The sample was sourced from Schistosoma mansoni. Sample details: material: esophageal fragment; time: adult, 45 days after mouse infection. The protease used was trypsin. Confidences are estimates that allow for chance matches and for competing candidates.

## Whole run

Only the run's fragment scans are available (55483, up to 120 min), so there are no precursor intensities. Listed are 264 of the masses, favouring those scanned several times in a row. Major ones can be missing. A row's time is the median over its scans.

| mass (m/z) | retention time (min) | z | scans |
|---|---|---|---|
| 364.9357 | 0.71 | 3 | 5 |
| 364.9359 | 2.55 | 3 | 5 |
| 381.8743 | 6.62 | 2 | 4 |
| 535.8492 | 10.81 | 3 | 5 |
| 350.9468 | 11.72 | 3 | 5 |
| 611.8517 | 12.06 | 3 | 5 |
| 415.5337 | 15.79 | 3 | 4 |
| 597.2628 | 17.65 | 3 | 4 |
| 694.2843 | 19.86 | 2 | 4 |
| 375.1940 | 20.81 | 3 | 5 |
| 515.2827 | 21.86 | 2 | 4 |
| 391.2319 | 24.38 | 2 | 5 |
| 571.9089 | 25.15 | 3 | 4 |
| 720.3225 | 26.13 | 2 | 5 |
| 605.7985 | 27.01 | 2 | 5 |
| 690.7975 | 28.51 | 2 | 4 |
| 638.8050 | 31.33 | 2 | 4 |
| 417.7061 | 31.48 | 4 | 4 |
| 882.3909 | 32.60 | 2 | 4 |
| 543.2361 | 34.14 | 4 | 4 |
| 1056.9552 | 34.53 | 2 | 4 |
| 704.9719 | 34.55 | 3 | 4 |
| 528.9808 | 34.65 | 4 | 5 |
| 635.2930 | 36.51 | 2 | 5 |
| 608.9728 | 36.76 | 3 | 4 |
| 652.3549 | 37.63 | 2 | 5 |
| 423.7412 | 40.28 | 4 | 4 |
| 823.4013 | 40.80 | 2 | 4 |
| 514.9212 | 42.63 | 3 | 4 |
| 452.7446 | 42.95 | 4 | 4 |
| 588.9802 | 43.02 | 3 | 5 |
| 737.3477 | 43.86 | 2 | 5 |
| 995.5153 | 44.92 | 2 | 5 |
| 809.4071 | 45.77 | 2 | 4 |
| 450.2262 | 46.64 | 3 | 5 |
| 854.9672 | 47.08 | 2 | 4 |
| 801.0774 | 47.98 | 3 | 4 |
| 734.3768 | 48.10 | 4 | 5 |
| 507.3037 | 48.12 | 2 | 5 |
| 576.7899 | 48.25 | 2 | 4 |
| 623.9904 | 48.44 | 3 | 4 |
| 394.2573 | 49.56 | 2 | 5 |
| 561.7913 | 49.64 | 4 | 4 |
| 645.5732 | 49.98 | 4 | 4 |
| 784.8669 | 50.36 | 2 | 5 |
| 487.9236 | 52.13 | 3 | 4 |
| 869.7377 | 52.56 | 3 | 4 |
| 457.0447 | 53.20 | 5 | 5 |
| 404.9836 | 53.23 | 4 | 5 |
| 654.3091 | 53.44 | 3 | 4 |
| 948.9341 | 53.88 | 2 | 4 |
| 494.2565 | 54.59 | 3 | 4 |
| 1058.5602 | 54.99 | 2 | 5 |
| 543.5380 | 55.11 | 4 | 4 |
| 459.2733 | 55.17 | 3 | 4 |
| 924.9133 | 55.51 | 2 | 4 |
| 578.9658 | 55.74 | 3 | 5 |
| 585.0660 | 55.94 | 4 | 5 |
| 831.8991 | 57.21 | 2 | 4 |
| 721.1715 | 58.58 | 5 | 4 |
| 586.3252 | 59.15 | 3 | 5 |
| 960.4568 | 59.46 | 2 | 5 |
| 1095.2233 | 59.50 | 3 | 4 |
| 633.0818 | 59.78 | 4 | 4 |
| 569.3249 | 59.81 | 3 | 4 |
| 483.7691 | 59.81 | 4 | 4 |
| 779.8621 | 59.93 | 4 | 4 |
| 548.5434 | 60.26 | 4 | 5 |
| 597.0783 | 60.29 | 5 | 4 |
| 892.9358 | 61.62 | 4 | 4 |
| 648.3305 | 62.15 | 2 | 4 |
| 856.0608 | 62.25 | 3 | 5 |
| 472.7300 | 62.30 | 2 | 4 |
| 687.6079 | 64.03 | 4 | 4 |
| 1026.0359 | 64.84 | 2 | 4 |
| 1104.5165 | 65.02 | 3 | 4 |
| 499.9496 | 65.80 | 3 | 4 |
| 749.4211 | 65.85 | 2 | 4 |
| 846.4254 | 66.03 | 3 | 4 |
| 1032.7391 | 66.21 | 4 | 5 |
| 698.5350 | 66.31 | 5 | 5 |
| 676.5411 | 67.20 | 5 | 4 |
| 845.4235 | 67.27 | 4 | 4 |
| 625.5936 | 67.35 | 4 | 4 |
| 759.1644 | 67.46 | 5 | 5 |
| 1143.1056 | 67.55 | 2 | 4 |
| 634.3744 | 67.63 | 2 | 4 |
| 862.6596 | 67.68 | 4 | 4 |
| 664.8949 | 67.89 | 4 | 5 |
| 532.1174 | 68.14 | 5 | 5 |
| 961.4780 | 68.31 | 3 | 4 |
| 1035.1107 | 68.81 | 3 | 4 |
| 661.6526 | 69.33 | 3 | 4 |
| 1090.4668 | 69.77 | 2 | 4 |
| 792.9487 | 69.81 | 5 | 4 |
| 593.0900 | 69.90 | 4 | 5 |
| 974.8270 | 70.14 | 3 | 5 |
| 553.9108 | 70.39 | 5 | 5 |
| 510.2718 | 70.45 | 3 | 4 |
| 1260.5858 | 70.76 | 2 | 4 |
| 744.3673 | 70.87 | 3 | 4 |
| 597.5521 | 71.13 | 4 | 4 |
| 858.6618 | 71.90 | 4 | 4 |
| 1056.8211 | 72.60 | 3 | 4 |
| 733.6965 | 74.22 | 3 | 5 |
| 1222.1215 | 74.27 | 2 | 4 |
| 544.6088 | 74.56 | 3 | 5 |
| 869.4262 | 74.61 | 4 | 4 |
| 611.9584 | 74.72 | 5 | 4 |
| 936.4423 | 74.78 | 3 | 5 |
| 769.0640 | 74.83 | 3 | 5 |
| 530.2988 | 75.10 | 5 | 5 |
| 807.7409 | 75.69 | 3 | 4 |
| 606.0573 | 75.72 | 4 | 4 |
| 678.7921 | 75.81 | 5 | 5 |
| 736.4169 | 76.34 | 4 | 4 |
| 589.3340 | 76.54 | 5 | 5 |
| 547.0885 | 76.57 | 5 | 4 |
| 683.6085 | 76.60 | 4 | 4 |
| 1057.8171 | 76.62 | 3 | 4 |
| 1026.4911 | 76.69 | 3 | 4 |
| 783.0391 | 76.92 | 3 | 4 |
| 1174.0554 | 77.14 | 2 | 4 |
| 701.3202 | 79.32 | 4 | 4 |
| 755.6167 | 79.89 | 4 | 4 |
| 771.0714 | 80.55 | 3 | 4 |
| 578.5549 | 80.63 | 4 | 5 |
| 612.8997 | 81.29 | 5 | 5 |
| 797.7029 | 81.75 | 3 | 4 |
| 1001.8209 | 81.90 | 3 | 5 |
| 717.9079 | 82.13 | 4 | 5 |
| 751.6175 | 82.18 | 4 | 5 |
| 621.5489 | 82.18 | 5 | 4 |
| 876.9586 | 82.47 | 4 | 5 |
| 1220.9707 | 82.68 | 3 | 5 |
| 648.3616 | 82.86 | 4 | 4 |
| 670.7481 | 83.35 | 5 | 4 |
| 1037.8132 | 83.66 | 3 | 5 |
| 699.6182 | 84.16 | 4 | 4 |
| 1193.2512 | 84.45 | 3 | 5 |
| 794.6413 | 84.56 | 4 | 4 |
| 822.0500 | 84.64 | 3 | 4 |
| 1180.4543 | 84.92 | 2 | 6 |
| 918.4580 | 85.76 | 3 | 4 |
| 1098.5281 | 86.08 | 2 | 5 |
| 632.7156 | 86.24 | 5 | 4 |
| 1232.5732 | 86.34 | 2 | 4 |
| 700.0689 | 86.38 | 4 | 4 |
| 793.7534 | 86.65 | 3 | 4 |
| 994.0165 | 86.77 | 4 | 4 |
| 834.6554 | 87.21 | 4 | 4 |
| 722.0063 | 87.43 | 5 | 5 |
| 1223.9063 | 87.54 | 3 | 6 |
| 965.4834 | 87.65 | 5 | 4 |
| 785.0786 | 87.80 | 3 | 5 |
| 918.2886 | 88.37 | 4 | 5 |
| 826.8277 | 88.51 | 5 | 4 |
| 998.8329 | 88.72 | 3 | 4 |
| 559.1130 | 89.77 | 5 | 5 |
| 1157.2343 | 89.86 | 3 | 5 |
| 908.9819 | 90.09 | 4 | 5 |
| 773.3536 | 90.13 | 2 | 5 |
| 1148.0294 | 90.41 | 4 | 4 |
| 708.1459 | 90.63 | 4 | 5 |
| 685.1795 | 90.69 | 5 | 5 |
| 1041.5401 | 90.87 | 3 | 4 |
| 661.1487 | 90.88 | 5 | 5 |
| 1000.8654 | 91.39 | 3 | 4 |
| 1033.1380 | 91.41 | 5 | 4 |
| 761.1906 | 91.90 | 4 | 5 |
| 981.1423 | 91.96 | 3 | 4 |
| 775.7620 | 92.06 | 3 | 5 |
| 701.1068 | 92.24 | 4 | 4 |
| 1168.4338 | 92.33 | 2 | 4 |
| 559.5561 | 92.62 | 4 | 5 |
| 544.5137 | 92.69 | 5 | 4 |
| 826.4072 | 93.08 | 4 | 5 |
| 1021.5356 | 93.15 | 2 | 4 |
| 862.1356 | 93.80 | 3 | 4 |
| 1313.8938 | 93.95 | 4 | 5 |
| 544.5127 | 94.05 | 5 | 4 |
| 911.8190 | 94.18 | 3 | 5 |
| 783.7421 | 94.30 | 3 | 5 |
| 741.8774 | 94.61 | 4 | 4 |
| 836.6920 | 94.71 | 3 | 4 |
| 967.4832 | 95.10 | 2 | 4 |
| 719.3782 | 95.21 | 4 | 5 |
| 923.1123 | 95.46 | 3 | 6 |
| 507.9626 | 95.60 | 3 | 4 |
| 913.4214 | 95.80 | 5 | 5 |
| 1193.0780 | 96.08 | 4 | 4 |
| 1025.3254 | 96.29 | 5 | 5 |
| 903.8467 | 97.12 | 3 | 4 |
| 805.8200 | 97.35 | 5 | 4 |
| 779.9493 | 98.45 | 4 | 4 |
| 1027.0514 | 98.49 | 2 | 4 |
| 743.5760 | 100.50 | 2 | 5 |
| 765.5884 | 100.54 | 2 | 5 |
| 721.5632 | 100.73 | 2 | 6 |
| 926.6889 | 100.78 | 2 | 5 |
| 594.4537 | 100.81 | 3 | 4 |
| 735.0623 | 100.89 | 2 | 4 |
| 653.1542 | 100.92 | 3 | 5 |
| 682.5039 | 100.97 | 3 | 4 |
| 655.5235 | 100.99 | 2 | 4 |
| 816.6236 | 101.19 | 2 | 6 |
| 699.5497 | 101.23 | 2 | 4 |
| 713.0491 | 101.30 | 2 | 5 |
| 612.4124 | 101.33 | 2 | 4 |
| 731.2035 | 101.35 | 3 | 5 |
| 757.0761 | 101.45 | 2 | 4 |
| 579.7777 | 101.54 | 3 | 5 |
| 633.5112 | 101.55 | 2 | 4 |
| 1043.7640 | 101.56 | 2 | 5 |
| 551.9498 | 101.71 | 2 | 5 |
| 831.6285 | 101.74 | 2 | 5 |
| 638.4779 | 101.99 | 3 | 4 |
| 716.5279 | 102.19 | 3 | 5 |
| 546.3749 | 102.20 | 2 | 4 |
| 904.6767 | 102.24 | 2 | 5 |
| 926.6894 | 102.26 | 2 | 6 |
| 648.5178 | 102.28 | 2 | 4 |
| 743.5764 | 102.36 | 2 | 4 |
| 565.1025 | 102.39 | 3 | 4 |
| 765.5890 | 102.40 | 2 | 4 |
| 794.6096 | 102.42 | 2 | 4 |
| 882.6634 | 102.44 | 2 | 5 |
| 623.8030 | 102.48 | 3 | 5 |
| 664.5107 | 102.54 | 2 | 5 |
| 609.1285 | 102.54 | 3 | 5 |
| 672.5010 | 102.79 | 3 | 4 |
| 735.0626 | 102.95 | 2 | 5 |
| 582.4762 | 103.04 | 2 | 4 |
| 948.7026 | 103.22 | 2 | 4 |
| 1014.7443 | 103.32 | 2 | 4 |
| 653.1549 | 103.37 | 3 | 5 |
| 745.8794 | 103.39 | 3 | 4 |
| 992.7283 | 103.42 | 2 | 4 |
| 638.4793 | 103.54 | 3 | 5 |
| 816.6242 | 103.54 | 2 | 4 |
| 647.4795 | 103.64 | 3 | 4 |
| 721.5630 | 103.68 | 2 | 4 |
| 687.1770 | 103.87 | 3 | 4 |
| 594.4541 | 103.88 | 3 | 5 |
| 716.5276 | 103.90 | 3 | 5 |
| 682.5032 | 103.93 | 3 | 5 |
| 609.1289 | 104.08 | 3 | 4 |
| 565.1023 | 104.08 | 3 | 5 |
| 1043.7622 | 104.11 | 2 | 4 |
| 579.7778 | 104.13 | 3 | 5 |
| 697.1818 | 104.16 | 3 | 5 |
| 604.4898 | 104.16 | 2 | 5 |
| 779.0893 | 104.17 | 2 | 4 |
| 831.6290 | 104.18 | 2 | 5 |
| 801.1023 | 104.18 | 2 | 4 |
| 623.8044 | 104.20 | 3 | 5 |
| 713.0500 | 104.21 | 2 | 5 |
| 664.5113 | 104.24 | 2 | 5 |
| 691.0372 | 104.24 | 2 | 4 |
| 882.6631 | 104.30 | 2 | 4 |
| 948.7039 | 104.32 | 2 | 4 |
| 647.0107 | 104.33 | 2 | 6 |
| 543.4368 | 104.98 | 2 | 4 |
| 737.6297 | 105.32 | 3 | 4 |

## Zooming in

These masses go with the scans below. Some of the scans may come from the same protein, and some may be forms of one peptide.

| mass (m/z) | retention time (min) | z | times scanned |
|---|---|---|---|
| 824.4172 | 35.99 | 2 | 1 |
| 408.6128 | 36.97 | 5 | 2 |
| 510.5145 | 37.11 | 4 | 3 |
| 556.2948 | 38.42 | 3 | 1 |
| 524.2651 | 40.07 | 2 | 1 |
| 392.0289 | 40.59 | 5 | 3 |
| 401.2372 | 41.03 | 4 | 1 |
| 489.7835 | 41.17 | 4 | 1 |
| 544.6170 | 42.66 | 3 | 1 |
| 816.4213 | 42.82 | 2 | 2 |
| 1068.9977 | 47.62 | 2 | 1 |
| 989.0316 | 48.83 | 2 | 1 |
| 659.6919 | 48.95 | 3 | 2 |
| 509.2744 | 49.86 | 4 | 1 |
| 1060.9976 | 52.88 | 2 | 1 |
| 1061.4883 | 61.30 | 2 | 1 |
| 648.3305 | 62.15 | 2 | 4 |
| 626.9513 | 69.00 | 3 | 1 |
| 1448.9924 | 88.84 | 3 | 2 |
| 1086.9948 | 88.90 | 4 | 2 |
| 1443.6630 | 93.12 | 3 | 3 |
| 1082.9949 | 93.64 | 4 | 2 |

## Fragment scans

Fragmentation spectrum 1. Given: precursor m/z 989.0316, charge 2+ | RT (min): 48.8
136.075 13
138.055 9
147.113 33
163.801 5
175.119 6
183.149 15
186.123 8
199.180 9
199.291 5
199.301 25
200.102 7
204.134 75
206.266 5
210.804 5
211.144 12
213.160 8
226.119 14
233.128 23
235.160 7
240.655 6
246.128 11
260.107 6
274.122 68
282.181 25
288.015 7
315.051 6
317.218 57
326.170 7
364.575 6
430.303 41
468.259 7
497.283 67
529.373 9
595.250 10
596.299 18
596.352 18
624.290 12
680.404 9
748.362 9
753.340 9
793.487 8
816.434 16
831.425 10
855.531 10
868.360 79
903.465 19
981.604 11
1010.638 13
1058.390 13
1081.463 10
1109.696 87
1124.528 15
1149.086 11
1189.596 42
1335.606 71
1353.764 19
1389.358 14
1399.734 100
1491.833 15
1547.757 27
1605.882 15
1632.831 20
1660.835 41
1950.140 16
Peak labels:
- y1+, 147.113
- y2-H2O+, 186.123
- y2+, 204.134
- int. IV, 213.160
- a2+, 246.128
- int. C[Carbamidomethyl]V, 260.107
- b2+, 274.122
- y3+, 317.218
- int. PDI, 326.170
- y4+, 430.303
- int. DVRP, 468.259
- y5+, 529.373
- a5+, 596.299
- b5+, 624.290
- b6+, 753.340
- b7+, 868.360
- y9+, 1010.638
- y10+, 1109.696
- b11+, 1335.606
- y12+, 1353.764
- b13+, 1547.757
- b14+, 1660.835
Candidates:
1. LC[Carbamidomethyl]VNHEDVRPDIVLLGK (99%)
Protein: Ornithine aminotransferase (A7UAX6)
Probably mixed in: YSPQGENC[Carbamidomethyl]SGNNPYPIAQSSGYVPGAPR, 3+, precursor 989.78. Ions: y1+ 175.119, y5+ 497.283, y6+ 596.352, y8+ 816.434, y9+ 903.465, y12+ 1189.596, y14+ 1399.734

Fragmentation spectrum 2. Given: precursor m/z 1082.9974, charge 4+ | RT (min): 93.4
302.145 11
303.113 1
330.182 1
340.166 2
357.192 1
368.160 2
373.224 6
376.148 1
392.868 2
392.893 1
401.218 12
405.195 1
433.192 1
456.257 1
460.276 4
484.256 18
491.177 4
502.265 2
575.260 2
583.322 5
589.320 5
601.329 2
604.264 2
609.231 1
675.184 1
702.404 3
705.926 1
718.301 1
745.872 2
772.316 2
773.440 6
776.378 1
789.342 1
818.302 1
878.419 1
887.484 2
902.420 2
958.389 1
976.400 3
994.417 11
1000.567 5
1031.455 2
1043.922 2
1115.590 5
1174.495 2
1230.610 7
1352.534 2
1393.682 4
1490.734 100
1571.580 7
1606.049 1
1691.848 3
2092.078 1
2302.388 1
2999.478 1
Peak labels:
- int. AAC[Carbamidomethyl], 303.113
- int. PYD, 376.148
- int. PGFV, 401.218
- int. GPFM, 433.192
- y4+, 460.276
- int. PYDD, 491.177
- int. PGFVT, 502.265
- y5+, 589.320
- int. PYDDL, 604.264
- int. PTC[Carbamidomethyl]YS, 609.231
- y6+, 702.404
- int. PYDDLN, 718.301
- y13++, 745.872
- y7+, 773.440
- y8+, 887.484
- b10-H2O+, 976.400
- b10+, 994.417
- y9+, 1000.567
- y10+, 1115.590
- b12-H2O+, 1174.495
- y11+, 1230.610
- b13+, 1352.534
- y12+, 1393.682
- y13+, 1490.734
Candidates:
1. TLAAC[Carbamidomethyl]SSSTDPTC[Carbamidomethyl]YSGFGPFMPGFVTVPYDDLNALEAELK (90%)
Protein: Ornithine aminotransferase (A7UAX6)

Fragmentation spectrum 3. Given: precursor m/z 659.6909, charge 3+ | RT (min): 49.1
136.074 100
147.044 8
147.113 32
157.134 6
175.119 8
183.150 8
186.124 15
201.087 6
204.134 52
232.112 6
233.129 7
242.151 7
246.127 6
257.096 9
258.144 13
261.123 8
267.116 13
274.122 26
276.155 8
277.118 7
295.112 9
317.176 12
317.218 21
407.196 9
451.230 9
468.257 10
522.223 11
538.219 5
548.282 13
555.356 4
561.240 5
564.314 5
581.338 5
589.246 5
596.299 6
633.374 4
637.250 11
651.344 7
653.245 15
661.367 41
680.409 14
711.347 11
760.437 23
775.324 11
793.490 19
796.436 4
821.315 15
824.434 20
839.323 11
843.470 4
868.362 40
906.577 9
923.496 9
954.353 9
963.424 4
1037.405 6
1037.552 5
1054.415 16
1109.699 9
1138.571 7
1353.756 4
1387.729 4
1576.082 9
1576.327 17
Same neutral mass as scan 1, in a different charge state and at about the same time. Shared peaks include that scan's b2+, b7+, y1+, y2+, y3+ and y10+.
Peak labels:
- y1+, 147.113
- y2-H2O+, 186.124
- y2+, 204.134
- a2+, 246.127
- b2+, 274.122
- y3+, 317.218
- int. DVRP, 468.257
- y10++, 555.356
- y15-H2O++, 843.470
- b7+, 868.362
- y10+, 1109.699
Candidates:
1. LC[Carbamidomethyl]VNHEDVRPDIVLLGK (90%)
Protein: Ornithine aminotransferase (A7UAX6)

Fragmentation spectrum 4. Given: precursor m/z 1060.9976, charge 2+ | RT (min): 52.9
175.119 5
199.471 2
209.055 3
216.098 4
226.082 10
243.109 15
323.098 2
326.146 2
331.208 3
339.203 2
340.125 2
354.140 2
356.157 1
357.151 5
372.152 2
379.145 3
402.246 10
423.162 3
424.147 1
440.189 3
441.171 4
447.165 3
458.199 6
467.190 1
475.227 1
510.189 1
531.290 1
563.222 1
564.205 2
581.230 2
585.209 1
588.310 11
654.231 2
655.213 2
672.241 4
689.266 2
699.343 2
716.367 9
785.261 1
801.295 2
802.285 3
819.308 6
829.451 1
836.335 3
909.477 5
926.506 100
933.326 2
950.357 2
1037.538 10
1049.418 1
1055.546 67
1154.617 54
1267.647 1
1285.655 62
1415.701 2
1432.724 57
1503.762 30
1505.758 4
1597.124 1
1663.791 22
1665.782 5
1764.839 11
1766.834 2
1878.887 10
Peak labels:
- y1+, 175.119
- int. NT, 216.098
- b2-NH3+, 226.082
- b2+, 243.109
- y3+, 331.208
- int. PIQ, 339.203
- b3-NH3+, 340.125
- b3+, 357.151
- int. C[Carbamidomethyl]AF, 379.145
- y4+, 402.246
- b4-H2O+, 440.189
- b4-NH3+, 441.171
- int. NTC[Carbamidomethyl]A, 447.165
- b4+, 458.199
- y5+, 531.290
- y6+, 588.310
- b6-NH3+, 672.241
- b6+, 689.266
- y7-NH3+, 699.343
- y7+, 716.367
- b7-NH3+, 819.308
- y8+, 829.451
- b7+, 836.335
- y9-NH3+, 909.477
- y9+, 926.506
- b8-NH3+, 950.357
- y10-H2O+, 1037.538
- b9-NH3+, 1049.418
- y10+, 1055.546
- y11+, 1154.617
- y12-H2O+, 1267.647
- y12+, 1285.655
- y13-NH3+, 1415.701
- y13+, 1432.724
- y14+, 1503.762
- y15+, 1663.791
- y16+, 1764.839
- y17+, 1878.887
Candidates:
1. NQNTC[Carbamidomethyl]AFMVEPIQGEAGVR (99%)
Protein: Ornithine aminotransferase (A7UAX6)

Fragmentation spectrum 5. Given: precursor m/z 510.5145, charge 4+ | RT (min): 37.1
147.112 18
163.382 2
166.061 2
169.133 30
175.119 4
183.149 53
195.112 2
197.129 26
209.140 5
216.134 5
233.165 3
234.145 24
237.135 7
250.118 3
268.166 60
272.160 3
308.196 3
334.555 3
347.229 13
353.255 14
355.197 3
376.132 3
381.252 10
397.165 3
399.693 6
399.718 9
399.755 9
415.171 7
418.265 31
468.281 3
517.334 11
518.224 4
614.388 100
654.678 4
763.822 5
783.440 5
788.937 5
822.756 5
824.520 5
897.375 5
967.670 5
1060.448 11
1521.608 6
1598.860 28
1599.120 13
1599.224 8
Peak labels:
- y1+, 147.112
- y2-H2O+, 216.134
- y2+, 234.145
- int. PVA, 268.166
- int. ALS, 272.160
- int. PLP, 308.196
- y3+, 347.229
- int. LPVA, 381.252
- int. HNY, 415.171
- y4+, 418.265
- int. PVALS, 468.281
- y5+, 517.334
- b4-H2O+, 518.224
- y6+, 614.388
- y8+, 824.520
- b8-H2O+, 897.375
- b9-H2O+, 1060.448
Candidates:
1. EDKYGAHNYHPLPVALSK (90%)
Protein: Ornithine aminotransferase (A7UAX6)

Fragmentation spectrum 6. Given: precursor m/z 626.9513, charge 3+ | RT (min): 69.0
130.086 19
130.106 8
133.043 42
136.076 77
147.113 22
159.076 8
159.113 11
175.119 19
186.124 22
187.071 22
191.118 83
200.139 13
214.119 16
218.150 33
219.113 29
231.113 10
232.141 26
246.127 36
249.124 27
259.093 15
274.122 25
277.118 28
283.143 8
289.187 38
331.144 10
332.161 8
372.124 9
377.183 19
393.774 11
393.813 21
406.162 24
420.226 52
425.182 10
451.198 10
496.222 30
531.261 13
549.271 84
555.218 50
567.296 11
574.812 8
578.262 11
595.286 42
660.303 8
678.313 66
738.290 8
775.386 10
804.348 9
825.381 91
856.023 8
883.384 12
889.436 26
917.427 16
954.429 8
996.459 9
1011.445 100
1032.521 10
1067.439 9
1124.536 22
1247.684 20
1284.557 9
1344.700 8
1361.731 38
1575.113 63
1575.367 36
Peak labels:
- y1-NH3+, 130.086
- imm(C(cam)), 133.043
- imm(Y), 136.076
- y1+, 147.113
- int. GE-CO, 159.076
- int. NV-CO, 186.124
- int. GE, 187.071
- a2+, 191.118
- y2-H2O+, 200.139
- int. NV, 214.119
- y2+, 218.150
- b2+, 219.113
- int. C[Carbamidomethyl]L-CO, 246.127
- int. EF-CO, 249.124
- int. EE, 259.093
- int. C[Carbamidomethyl]L, 274.122
- int. EF, 277.118
- y3+, 289.187
- y6-NH3++, 331.144
- int. YNV, 377.183
- int. EFE, 406.162
- y4+, 420.226
- int. FYN, 425.182
- b4+, 496.222
- y5-H2O+, 531.261
- y5+, 549.271
- a5+, 567.296
- b5-NH3+, 578.262
- b5+, 595.286
- y6-H2O+, 660.303
- y6+, 678.313
- b6-NH3+, 738.290
- y7+, 825.381
- y8+, 954.429
- y9+, 1011.445
- y10+, 1124.536
- y11+, 1284.557
Candidates:
1. AFYNVC[Carbamidomethyl]LGEFEEMAAK (99%)
Protein: Ornithine aminotransferase (A7UAX6)

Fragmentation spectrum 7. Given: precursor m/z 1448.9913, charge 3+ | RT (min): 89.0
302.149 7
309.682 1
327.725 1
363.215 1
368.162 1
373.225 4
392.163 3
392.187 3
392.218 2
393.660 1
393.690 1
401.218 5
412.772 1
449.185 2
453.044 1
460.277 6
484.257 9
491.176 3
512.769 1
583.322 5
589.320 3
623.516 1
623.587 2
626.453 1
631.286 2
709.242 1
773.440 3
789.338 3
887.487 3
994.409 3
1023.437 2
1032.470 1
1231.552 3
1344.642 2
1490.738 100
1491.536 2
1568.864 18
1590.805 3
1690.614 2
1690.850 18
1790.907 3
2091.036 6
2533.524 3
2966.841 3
Against scan 2, the neutral mass is about 15.99 Da heavier. Shared peaks include scan 2's b10+, y4+, y5+, y7+, y8+ and y13+.
Peak labels:
- int. FGP, 302.149
- int. PFM[Oxidation], 392.163
- int. PGFV, 401.218
- int. GPFM[Oxidation], 449.185
- y4+, 460.277
- int. PYDD, 491.176
- y5+, 589.320
- y7+, 773.440
- y8+, 887.487
- b10+, 994.409
- y13+, 1490.738
- y15+, 1690.850
Candidates:
1. TLAAC[Carbamidomethyl]SSSTDPTC[Carbamidomethyl]YSGFGPFM[Oxidation]PGFVTVPYDDLNALEAELK (60%)
Protein: Ornithine aminotransferase (A7UAX6), if the peptide is right

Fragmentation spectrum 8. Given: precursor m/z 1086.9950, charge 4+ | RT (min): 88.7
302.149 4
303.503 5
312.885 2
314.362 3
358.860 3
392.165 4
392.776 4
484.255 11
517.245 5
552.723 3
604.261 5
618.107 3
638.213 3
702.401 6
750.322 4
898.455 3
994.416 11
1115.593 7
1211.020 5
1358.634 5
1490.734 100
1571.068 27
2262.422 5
Relative to scan 2, the neutral mass is about 15.99 Da heavier. The peaks in common include scan 2's b10+, y6+, y10+ and y13+.
Peak labels:
- int. FGP, 302.149
- int. PFM[Oxidation], 392.165
- b5+, 517.245
- int. PYDDL, 604.261
- y6+, 702.401
- b10+, 994.416
- y10+, 1115.593
- y13+, 1490.734
Candidates:
1. TLAAC[Carbamidomethyl]SSSTDPTC[Carbamidomethyl]YSGFGPFM[Oxidation]PGFVTVPYDDLNALEAELK (60%)
Protein: Ornithine aminotransferase (A7UAX6), if the peptide is right

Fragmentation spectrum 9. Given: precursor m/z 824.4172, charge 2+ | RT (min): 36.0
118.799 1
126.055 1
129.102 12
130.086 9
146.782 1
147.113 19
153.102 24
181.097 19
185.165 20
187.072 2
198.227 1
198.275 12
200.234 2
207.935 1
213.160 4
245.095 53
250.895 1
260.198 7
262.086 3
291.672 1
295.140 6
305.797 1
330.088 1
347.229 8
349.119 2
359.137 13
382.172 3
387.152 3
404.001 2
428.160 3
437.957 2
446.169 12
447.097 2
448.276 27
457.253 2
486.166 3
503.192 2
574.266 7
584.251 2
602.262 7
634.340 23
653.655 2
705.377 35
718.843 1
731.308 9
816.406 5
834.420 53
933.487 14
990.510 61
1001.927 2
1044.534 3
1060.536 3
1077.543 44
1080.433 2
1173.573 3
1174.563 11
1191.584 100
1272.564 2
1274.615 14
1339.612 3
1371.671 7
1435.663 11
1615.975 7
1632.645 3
Peak labels:
- y1-H2O+, 129.102
- y1-NH3+, 130.086
- y1+, 147.113
- a2+, 185.165
- int. GE, 187.072
- b2+, 213.160
- int. PM[Oxidation], 245.095
- y2+, 260.198
- int. M[Oxidation]N, 262.086
- y3+, 347.229
- int. M[Oxidation]NS, 349.119
- int. PM[Oxidation]N, 359.137
- int. EAGE, 387.152
- int. PM[Oxidation]NS, 446.169
- y4+, 448.276
- int. PM[Oxidation]NSG, 503.192
- int. PM[Oxidation]NSGV, 602.262
- y6+, 634.340
- y7+, 705.377
- y8-H2O+, 816.406
- y8+, 834.420
- y9+, 933.487
- y10+, 990.510
- y11+, 1077.543
- y12-H2O+, 1173.573
- y12-NH3+, 1174.563
- y12+, 1191.584
- y13-CH4SO+, 1274.615
- y14-CH4SO+, 1371.671
- y14+, 1435.663
Candidates:
1. VLPM[Oxidation]NSGVEAGETSIK (99%)
Protein: Ornithine aminotransferase (A7UAX6)

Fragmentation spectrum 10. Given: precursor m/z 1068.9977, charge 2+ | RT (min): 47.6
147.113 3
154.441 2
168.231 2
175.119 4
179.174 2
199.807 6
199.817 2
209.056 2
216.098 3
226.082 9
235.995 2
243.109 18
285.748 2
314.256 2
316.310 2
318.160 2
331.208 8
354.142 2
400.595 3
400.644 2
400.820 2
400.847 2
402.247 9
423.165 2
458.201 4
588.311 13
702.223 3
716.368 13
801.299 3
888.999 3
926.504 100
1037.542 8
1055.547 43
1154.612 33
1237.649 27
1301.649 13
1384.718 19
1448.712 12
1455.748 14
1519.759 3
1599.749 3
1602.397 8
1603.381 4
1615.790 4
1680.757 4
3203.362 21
Relative to scan 4, the neutral mass is about 16.00 Da heavier. Shared peaks include that scan's y1+, y3+, y4+, y6+, y7+, y9+, y10+ and y11+. Moved by the same mass: that scan's y12+ to 1301.649, y13+ to 1448.712, y14+ to 1519.759.
Peak labels:
- y1+, 175.119
- int. NT, 216.098
- b2-NH3+, 226.082
- b2+, 243.109
- y3+, 331.208
- y4+, 402.247
- b4+, 458.201
- y6+, 588.311
- y7+, 716.368
- y9+, 926.504
- y10-H2O+, 1037.542
- y10+, 1055.547
- y11+, 1154.612
- y12-CH4SO+, 1237.649
- y12+, 1301.649
- y13-CH4SO+, 1384.718
- y13+, 1448.712
- y14+, 1519.759
- y15-CH4SO+, 1615.790
Candidates:
1. NQNTC[Carbamidomethyl]AFM[Oxidation]VEPIQGEAGVR (99%)
Protein: Ornithine aminotransferase (A7UAX6)

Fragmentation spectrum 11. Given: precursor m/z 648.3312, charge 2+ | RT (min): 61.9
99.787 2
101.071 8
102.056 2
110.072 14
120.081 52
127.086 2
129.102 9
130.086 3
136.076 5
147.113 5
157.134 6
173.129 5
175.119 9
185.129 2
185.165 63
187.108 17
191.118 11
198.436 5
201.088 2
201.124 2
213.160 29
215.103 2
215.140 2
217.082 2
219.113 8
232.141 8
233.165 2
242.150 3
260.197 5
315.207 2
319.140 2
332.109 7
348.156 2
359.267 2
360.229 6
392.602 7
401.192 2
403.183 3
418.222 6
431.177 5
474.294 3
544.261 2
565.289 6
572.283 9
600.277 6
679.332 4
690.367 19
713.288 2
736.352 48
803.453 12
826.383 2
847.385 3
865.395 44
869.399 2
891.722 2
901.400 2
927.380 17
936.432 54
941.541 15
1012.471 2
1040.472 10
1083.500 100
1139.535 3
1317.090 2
Peak labels:
- imm(E), 102.056
- imm(F), 120.081
- y1+, 175.119
- a2+, 185.165
- int. FA-CO, 191.118
- int. AE, 201.088
- b2+, 213.160
- int. FA, 219.113
- y2+, 232.141
- int. GNF, 319.140
- int. FAE, 348.156
- b3+, 360.229
- y3-NH3+, 401.192
- y3+, 418.222
- y4+, 565.289
- y5+, 679.332
- y6+, 736.352
- y7-H2O+, 847.385
- y7+, 865.395
- y8+, 936.432
- y9+, 1083.500
Candidates:
1. VIFAEGNFWGR (99%)
Protein: Ornithine aminotransferase (A7UAX6)

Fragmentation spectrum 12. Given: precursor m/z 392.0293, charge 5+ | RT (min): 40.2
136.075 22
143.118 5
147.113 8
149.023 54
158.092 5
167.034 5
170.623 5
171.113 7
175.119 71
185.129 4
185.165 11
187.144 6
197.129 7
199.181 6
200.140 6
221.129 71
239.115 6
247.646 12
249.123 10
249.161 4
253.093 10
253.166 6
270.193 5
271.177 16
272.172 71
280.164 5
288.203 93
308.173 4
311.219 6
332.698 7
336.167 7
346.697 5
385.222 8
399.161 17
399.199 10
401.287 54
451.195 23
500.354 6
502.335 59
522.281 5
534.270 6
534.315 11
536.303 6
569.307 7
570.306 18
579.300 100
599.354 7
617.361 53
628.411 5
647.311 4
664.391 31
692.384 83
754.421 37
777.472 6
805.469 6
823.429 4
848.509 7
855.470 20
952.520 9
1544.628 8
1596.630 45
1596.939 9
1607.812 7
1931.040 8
Peak labels:
- int. GL-CO, 143.118
- y1-NH3+, 158.092
- int. GL, 171.113
- y1+, 175.119
- int. LA, 185.129
- int. AK, 200.140
- int. TH, 239.115
- int. DH, 253.093
- b2-NH3+, 253.166
- b2+, 270.193
- y2-NH3+, 271.177
- y2+, 288.203
- int. HGL, 308.173
- int. PTH, 336.167
- b6++, 346.697
- b3+, 385.222
- y3+, 401.287
- int. PTHD, 451.195
- y4+, 502.335
- b4+, 522.281
- b5+, 579.300
- y5-H2O+, 599.354
- y5+, 617.361
- a6+, 664.391
- b6+, 692.384
- y6+, 754.421
- a7+, 777.472
- b7+, 805.469
- y7+, 855.470
- y8+, 952.520
Candidates:
1. LRDHGLLAKPTHDTIIR (99%)
Protein: Ornithine aminotransferase (A7UAX6)

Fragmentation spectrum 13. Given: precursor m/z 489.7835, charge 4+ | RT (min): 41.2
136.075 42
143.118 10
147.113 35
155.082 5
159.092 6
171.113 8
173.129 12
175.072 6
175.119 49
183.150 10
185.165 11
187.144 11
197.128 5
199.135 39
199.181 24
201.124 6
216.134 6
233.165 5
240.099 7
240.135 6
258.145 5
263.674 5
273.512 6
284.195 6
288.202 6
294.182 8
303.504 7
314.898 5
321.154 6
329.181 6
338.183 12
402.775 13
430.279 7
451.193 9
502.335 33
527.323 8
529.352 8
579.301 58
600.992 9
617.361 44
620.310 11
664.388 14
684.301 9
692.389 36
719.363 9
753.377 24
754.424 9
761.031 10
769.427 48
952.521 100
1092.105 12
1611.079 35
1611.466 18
Same neutral mass as scan 12, at another charge. Recurring here: scan 12's b5+, b6+, y1+, y2+, y4+, y5+, y6+ and y8+.
Peak labels:
- int. GL-CO, 143.118
- int. GL, 171.113
- y1+, 175.119
- int. GLL, 284.195
- y2+, 288.202
- b6-NH3++, 338.183
- int. PTHD, 451.193
- y4+, 502.335
- b5+, 579.301
- y5+, 617.361
- a6+, 664.388
- b6+, 692.389
- y6+, 754.424
- y8+, 952.521
Candidates:
1. LRDHGLLAKPTHDTIIR (99%)
Protein: Ornithine aminotransferase (A7UAX6)

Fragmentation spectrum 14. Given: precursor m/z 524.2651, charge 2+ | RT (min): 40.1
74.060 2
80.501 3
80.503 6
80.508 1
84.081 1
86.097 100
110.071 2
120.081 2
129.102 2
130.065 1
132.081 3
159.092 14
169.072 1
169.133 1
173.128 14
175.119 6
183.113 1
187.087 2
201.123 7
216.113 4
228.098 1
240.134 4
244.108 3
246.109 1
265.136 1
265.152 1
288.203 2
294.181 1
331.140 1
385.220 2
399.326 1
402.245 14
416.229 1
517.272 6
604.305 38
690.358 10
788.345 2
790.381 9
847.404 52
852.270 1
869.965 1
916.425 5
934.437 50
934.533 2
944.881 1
Peak labels:
- imm(L/I), 86.097
- imm(W), 159.092
- a2+, 173.128
- y1+, 175.119
- b2-H2O+, 183.113
- b2+, 201.123
- int. GW-CO, 216.113
- b3-H2O+, 240.134
- int. GW, 244.108
- y2+, 288.203
- int. SGW, 331.140
- y3-NH3+, 385.220
- y3+, 402.245
- y4+, 517.272
- y5+, 604.305
- y6+, 790.381
- y7+, 847.404
- y8-H2O+, 916.425
- y8+, 934.437
Candidates:
1. ISGWSDNLR (99%)
Protein: Ornithine aminotransferase (A7UAX6)

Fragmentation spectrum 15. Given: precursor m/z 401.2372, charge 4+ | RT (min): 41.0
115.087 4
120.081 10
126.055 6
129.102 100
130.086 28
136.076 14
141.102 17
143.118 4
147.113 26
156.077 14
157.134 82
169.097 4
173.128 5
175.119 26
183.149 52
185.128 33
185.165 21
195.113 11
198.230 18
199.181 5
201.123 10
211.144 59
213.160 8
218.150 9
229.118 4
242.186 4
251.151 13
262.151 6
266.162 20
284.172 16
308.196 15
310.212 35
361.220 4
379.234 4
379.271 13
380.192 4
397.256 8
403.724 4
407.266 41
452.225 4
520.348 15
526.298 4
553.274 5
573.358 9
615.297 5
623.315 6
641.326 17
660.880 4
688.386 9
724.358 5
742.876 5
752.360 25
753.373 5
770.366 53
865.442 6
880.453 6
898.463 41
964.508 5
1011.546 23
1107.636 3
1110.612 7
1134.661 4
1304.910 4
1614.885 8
Peak labels:
- y1-H2O+, 129.102
- y1-NH3+, 130.086
- y1+, 147.113
- a2+, 157.134
- b2+, 185.128
- y2-H2O+, 266.162
- y2+, 284.172
- int. PPL, 308.196
- int. PLV, 310.212
- b4-H2O+, 361.220
- b4+, 379.234
- int. ELH, 380.192
- y3+, 397.256
- int. PPLV, 407.266
- int. PPLVI, 520.348
- y4+, 526.298
- y5-H2O+, 623.315
- y5+, 641.326
- y11++, 660.880
- y6-H2O+, 752.360
- y6+, 770.366
- y7-H2O+, 880.453
- y7+, 898.463
- y8+, 1011.546
- y9+, 1110.612
Candidates:
1. LAPPLVIKEDELHK (99%)
Protein: Ornithine aminotransferase (A7UAX6)

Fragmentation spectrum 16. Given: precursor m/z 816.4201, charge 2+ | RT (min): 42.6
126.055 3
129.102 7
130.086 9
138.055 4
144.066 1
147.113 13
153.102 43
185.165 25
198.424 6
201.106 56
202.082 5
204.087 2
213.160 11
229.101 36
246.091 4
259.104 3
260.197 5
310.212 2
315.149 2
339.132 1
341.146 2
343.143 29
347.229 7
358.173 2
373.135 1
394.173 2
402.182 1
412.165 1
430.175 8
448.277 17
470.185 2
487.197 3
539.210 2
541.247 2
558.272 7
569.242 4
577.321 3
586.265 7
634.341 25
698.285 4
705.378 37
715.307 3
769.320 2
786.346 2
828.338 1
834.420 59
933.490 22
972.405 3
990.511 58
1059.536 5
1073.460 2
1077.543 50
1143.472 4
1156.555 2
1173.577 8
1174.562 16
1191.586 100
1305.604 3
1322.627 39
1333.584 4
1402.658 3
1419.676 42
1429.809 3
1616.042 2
Relative to scan 9, this peptide measures about 15.99 Da lighter. Shared peaks include scan 9's y4+, y6+, y7+, y8+, y9+, y10+, y11+ and y12+. Shifted by that mass: that scan's y14+ to 1419.676.
Peak labels:
- y1-H2O+, 129.102
- y1-NH3+, 130.086
- y1+, 147.113
- a2+, 185.165
- int. PM-CO, 201.106
- int. NS, 202.082
- b2+, 213.160
- int. PM, 229.101
- int. MN, 246.091
- int. NSG, 259.104
- y2+, 260.197
- b3+, 310.212
- int. PMN, 343.143
- y3+, 347.229
- int. NSGV, 358.173
- int. PMNS, 430.175
- y4+, 448.277
- int. PMNSG, 487.197
- y5+, 577.321
- int. PMNSGV, 586.265
- y6+, 634.341
- y7+, 705.378
- y8+, 834.420
- y9+, 933.490
- y10+, 990.511
- y11-H2O+, 1059.536
- y11+, 1077.543
- y12-H2O+, 1173.577
- y12-NH3+, 1174.562
- y12+, 1191.586
- y13-NH3+, 1305.604
- y13+, 1322.627
- y14-NH3+, 1402.658
- y14+, 1419.676
Candidates:
1. VLPMNSGVEAGETSIK (99%)
Protein: Ornithine aminotransferase (A7UAX6)

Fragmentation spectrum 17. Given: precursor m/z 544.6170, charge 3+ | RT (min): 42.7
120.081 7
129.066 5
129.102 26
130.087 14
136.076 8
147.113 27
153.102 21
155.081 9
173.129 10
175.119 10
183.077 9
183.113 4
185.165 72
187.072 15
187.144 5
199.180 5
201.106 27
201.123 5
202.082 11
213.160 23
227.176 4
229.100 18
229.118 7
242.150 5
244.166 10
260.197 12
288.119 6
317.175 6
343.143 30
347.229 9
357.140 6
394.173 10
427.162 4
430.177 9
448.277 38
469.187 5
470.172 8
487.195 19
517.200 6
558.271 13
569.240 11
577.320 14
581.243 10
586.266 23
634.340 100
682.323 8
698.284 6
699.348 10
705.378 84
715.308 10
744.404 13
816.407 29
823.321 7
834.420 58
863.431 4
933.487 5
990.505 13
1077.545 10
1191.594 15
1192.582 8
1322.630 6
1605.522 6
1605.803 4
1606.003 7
The same neutral mass as scan 16, at another charge and at about the same time. Shared peaks include that scan's y6+, y7+, y8+, y9+, y10+, y11+, y12+ and y13+.
Peak labels:
- int. AG, 129.066
- y1-H2O+, 129.102
- y1-NH3+, 130.087
- y1+, 147.113
- int. SI-CO, 173.129
- int. SI-H2O, 183.113
- a2+, 185.165
- int. GE, 187.072
- int. PM-CO, 201.106
- int. SI, 201.123
- int. NS, 202.082
- b2+, 213.160
- int. PM, 229.100
- int. VE, 229.118
- y2+, 260.197
- int. GET, 288.119
- int. PMN, 343.143
- y3+, 347.229
- int. PMNS, 430.177
- y4+, 448.277
- int. PMNSG, 487.195
- y5+, 577.320
- int. PMNSGV, 586.266
- y6+, 634.340
- b7-NH3+, 682.323
- b7+, 699.348
- y7+, 705.378
- y8-H2O+, 816.407
- y8+, 834.420
- y9+, 933.487
- y10+, 990.505
- y11+, 1077.545
- y12+, 1191.594
- y13+, 1322.630
Candidates:
1. VLPMNSGVEAGETSIK (99%)
Protein: Ornithine aminotransferase (A7UAX6)

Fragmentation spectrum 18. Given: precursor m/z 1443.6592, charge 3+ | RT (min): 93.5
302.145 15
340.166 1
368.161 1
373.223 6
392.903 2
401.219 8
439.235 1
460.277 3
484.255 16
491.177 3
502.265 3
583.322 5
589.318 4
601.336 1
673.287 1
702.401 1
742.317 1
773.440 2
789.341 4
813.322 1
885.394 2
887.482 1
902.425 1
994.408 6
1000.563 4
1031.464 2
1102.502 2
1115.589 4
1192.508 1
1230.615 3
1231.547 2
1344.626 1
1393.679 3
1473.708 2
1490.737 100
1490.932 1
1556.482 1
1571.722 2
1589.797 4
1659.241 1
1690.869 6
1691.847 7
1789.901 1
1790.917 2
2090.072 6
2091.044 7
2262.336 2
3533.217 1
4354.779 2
The same neutral mass as scan 2, in a different charge state and at about the same time. Recurring here: that scan's y6+, y7+, y8+, y9+, y10+, y11+, y12+ and y13+.
Peak labels:
- int. PGFV, 401.219
- y4+, 460.277
- int. PYDD, 491.177
- int. PGFVT, 502.265
- y5+, 589.318
- int. PGFVTV, 601.336
- b7-H2O+, 673.287
- y6+, 702.401
- y7+, 773.440
- y8+, 887.482
- b10+, 994.408
- y9+, 1000.563
- y10+, 1115.589
- b12+, 1192.508
- y11+, 1230.615
- y12+, 1393.679
- y13-NH3+, 1473.708
- y13+, 1490.737
- y14+, 1589.797
- y15+, 1690.869
- y16+, 1789.901
- y16+ isotope, 1790.917
- y19+, 2091.044
Candidates:
1. TLAAC[Carbamidomethyl]SSSTDPTC[Carbamidomethyl]YSGFGPFMPGFVTVPYDDLNALEAELK (90%)
Protein: Ornithine aminotransferase (A7UAX6)

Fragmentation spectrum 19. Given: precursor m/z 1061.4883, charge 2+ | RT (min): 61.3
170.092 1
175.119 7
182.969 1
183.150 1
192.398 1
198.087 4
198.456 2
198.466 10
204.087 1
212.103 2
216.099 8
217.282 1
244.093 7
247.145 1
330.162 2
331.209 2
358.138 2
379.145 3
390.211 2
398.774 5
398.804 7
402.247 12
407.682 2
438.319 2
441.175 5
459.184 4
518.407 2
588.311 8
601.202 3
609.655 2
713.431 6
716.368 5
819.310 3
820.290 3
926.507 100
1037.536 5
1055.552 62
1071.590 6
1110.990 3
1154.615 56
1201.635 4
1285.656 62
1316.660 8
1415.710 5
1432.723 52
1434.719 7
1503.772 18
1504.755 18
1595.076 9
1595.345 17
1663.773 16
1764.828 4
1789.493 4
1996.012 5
Relative to scan 4, this peptide measures about 0.98 Da heavier. The peaks in common include that scan's y7+, y9+, y10+, y11+, y12+, y13+, y14+ and y16+. Moved by the same mass: scan 4's b2+ to 244.093, b3+ to 358.138, b4+ to 459.184.
Peak labels:
- y1+, 175.119
- a2+, 216.099
- b2+, 244.093
- y3+, 331.209
- b3+, 358.138
- int. C[Carbamidomethyl]AF, 379.145
- y4+, 402.247
- b4-H2O+, 441.175
- b4+, 459.184
- y6+, 588.311
- b5-H2O+, 601.202
- y7+, 716.368
- b7-H2O+, 819.310
- b7-NH3+, 820.290
- y9+, 926.507
- y10-H2O+, 1037.536
- y10+, 1055.552
- y11+, 1154.615
- y12+, 1285.656
- y13-NH3+, 1415.710
- y13+, 1432.723
- y14+, 1503.772
- y16+, 1764.828
Candidates:
1. N[Deamidated]QNTC[Carbamidomethyl]AFMVEPIQGEAGVR (70%)
2. NQ[Deamidated]NTC[Carbamidomethyl]AFMVEPIQGEAGVR (25%)
Protein: Ornithine aminotransferase (A7UAX6)

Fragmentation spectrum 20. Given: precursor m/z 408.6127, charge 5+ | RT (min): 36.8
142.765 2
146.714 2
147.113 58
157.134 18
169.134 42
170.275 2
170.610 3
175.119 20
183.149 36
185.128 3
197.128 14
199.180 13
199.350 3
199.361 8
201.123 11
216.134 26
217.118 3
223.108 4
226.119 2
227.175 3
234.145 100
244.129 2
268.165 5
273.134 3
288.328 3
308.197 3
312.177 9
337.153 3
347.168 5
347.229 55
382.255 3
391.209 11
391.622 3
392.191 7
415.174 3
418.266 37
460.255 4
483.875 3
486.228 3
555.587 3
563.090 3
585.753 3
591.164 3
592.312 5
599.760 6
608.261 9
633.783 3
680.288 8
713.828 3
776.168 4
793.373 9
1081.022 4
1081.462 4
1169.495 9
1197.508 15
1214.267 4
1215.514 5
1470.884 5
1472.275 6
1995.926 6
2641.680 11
The same neutral mass as scan 5, at another charge and at about the same time. Recurring here: that scan's y1+, y2+, y3+ and y4+.
Peak labels:
- y1+, 147.113
- int. AL-CO, 157.134
- int. PV-CO, 169.134
- int. AL, 185.128
- int. PV, 197.128
- y4-NH3++, 201.123
- y2-H2O+, 216.134
- y2-NH3+, 217.118
- y2+, 234.145
- int. DK, 244.129
- int. PVA, 268.165
- int. PLP, 308.197
- y3+, 347.229
- int. HNY, 415.174
- y4+, 418.266
- b10++, 608.261
- b10-H2O+, 1197.508
- b10+, 1215.514
Candidates:
1. EDKYGAHNYHPLPVALSK (90%)
Protein: Ornithine aminotransferase (A7UAX6)

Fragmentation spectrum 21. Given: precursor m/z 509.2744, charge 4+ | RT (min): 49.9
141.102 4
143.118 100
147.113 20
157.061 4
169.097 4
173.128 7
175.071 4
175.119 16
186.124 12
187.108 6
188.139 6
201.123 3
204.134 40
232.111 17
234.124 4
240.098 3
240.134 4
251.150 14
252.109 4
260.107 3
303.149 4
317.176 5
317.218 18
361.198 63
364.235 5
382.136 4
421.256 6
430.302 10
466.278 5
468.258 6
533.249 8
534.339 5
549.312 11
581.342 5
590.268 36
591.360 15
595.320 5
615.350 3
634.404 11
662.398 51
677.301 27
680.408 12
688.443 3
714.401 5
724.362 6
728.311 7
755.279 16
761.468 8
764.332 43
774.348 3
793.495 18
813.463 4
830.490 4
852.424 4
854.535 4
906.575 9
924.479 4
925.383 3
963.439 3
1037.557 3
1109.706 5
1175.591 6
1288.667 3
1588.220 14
Peak labels:
- a1+, 143.118
- y1+, 147.113
- y2-H2O+, 186.124
- y2-NH3+, 187.108
- y2+, 204.134
- a2+, 303.149
- y3+, 317.218
- int. HED, 382.136
- y4+, 430.302
- int. DVRP, 468.258
- y8+, 854.535
- b7+, 925.383
- y10+, 1109.706
Candidates:
1. [Carbamidomethyl]-LC[Carbamidomethyl]VNHEDVRPDIVLLGK (35%)
Protein: Ornithine aminotransferase (A7UAX6), if the peptide is right

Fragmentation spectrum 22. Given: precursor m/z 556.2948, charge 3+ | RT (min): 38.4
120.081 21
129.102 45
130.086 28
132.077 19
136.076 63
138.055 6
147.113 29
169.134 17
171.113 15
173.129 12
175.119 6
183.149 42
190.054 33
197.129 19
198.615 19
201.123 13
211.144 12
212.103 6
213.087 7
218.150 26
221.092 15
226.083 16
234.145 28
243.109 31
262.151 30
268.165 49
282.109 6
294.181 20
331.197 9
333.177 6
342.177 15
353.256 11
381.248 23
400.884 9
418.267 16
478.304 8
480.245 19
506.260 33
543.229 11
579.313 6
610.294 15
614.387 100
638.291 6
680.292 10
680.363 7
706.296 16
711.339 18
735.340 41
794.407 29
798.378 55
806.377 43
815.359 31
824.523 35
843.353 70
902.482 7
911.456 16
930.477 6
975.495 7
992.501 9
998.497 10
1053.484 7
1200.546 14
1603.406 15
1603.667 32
Against scan 20, this peptide measures about 372.16 Da lighter. Recurring here: scan 20's y1+, y2+ and y4+. Moved by the same mass: that scan's b10+ to 843.353 (b7+ here).
Peak labels:
- y1-H2O+, 129.102
- y1-NH3+, 130.086
- imm(Y), 136.076
- y1+, 147.113
- y4-NH3++, 201.123
- b2+, 221.092
- y2+, 234.145
- int. PVA, 268.165
- int. LPVA, 381.248
- y4+, 418.267
- int. PLPVA, 478.304
- b5+, 543.229
- y6+, 614.387
- b6+, 706.296
- a7+, 815.359
- y8+, 824.523
- b7+, 843.353
- b9+, 1053.484
Candidates:
1. YGAHNYHPLPVALSK (99%)
Protein: Ornithine aminotransferase (A7UAX6)

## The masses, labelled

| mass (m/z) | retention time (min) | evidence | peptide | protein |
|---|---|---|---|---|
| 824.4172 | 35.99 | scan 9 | VLPM[Oxidation]NSGVEAGETSIK | Ornithine aminotransferase (A7UAX6) |
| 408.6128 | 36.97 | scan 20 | EDKYGAHNYHPLPVALSK | Ornithine aminotransferase (A7UAX6) |
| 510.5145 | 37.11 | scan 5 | EDKYGAHNYHPLPVALSK | Ornithine aminotransferase (A7UAX6) |
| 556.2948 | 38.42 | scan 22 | YGAHNYHPLPVALSK | Ornithine aminotransferase (A7UAX6) |
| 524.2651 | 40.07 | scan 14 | ISGWSDNLR | Ornithine aminotransferase (A7UAX6) |
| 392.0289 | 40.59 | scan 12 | LRDHGLLAKPTHDTIIR | Ornithine aminotransferase (A7UAX6) |
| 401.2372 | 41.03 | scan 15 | LAPPLVIKEDELHK | Ornithine aminotransferase (A7UAX6) |
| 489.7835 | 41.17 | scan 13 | LRDHGLLAKPTHDTIIR | Ornithine aminotransferase (A7UAX6) |
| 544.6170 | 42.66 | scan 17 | VLPMNSGVEAGETSIK | Ornithine aminotransferase (A7UAX6) |
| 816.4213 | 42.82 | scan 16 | VLPMNSGVEAGETSIK | Ornithine aminotransferase (A7UAX6) |
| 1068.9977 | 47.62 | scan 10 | NQNTC[Carbamidomethyl]AFM[Oxidation]VEPIQGEAGVR | Ornithine aminotransferase (A7UAX6) |
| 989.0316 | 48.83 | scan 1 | LC[Carbamidomethyl]VNHEDVRPDIVLLGK | Ornithine aminotransferase (A7UAX6) |
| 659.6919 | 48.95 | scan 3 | LC[Carbamidomethyl]VNHEDVRPDIVLLGK | Ornithine aminotransferase (A7UAX6) |
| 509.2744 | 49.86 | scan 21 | [Carbamidomethyl]-LC[Carbamidomethyl]VNHEDVRPDIVLLGK (only a guess) | Ornithine aminotransferase (A7UAX6), if the peptide is right |
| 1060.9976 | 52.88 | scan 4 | NQNTC[Carbamidomethyl]AFMVEPIQGEAGVR | Ornithine aminotransferase (A7UAX6) |
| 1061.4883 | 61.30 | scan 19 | N[Deamidated]QNTC[Carbamidomethyl]AFMVEPIQGEAGVR (site uncertain) | Ornithine aminotransferase (A7UAX6) |
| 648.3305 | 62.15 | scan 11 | VIFAEGNFWGR | Ornithine aminotransferase (A7UAX6) |
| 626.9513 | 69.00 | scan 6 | AFYNVC[Carbamidomethyl]LGEFEEMAAK | Ornithine aminotransferase (A7UAX6) |
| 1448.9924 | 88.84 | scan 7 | TLAAC[Carbamidomethyl]SSSTDPTC[Carbamidomethyl]YSGFGPFM[Oxidation]PGFVTVPYDDLNALEAELK (uncertain) | Ornithine aminotransferase (A7UAX6), if the peptide is right |
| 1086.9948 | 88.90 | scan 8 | TLAAC[Carbamidomethyl]SSSTDPTC[Carbamidomethyl]YSGFGPFM[Oxidation]PGFVTVPYDDLNALEAELK (uncertain) | Ornithine aminotransferase (A7UAX6), if the peptide is right |
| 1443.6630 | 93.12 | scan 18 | TLAAC[Carbamidomethyl]SSSTDPTC[Carbamidomethyl]YSGFGPFMPGFVTVPYDDLNALEAELK | Ornithine aminotransferase (A7UAX6) |
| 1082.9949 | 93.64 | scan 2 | TLAAC[Carbamidomethyl]SSSTDPTC[Carbamidomethyl]YSGFGPFMPGFVTVPYDDLNALEAELK | Ornithine aminotransferase (A7UAX6) |

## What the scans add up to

- Scans 1, 2, 3, 4, 5, 6, 9, 10, 11, 12, 13, 14, 15, 16, 17, 18, 19, 20 and 22: 11 peptides of Ornithine aminotransferase (A7UAX6). These scans cover residues 25-33, 46-63, 113-128, 135-150, 169-238, 275-291 and 394-424 of its 439 residues. Scans 7, 8 and 21 may belong here too.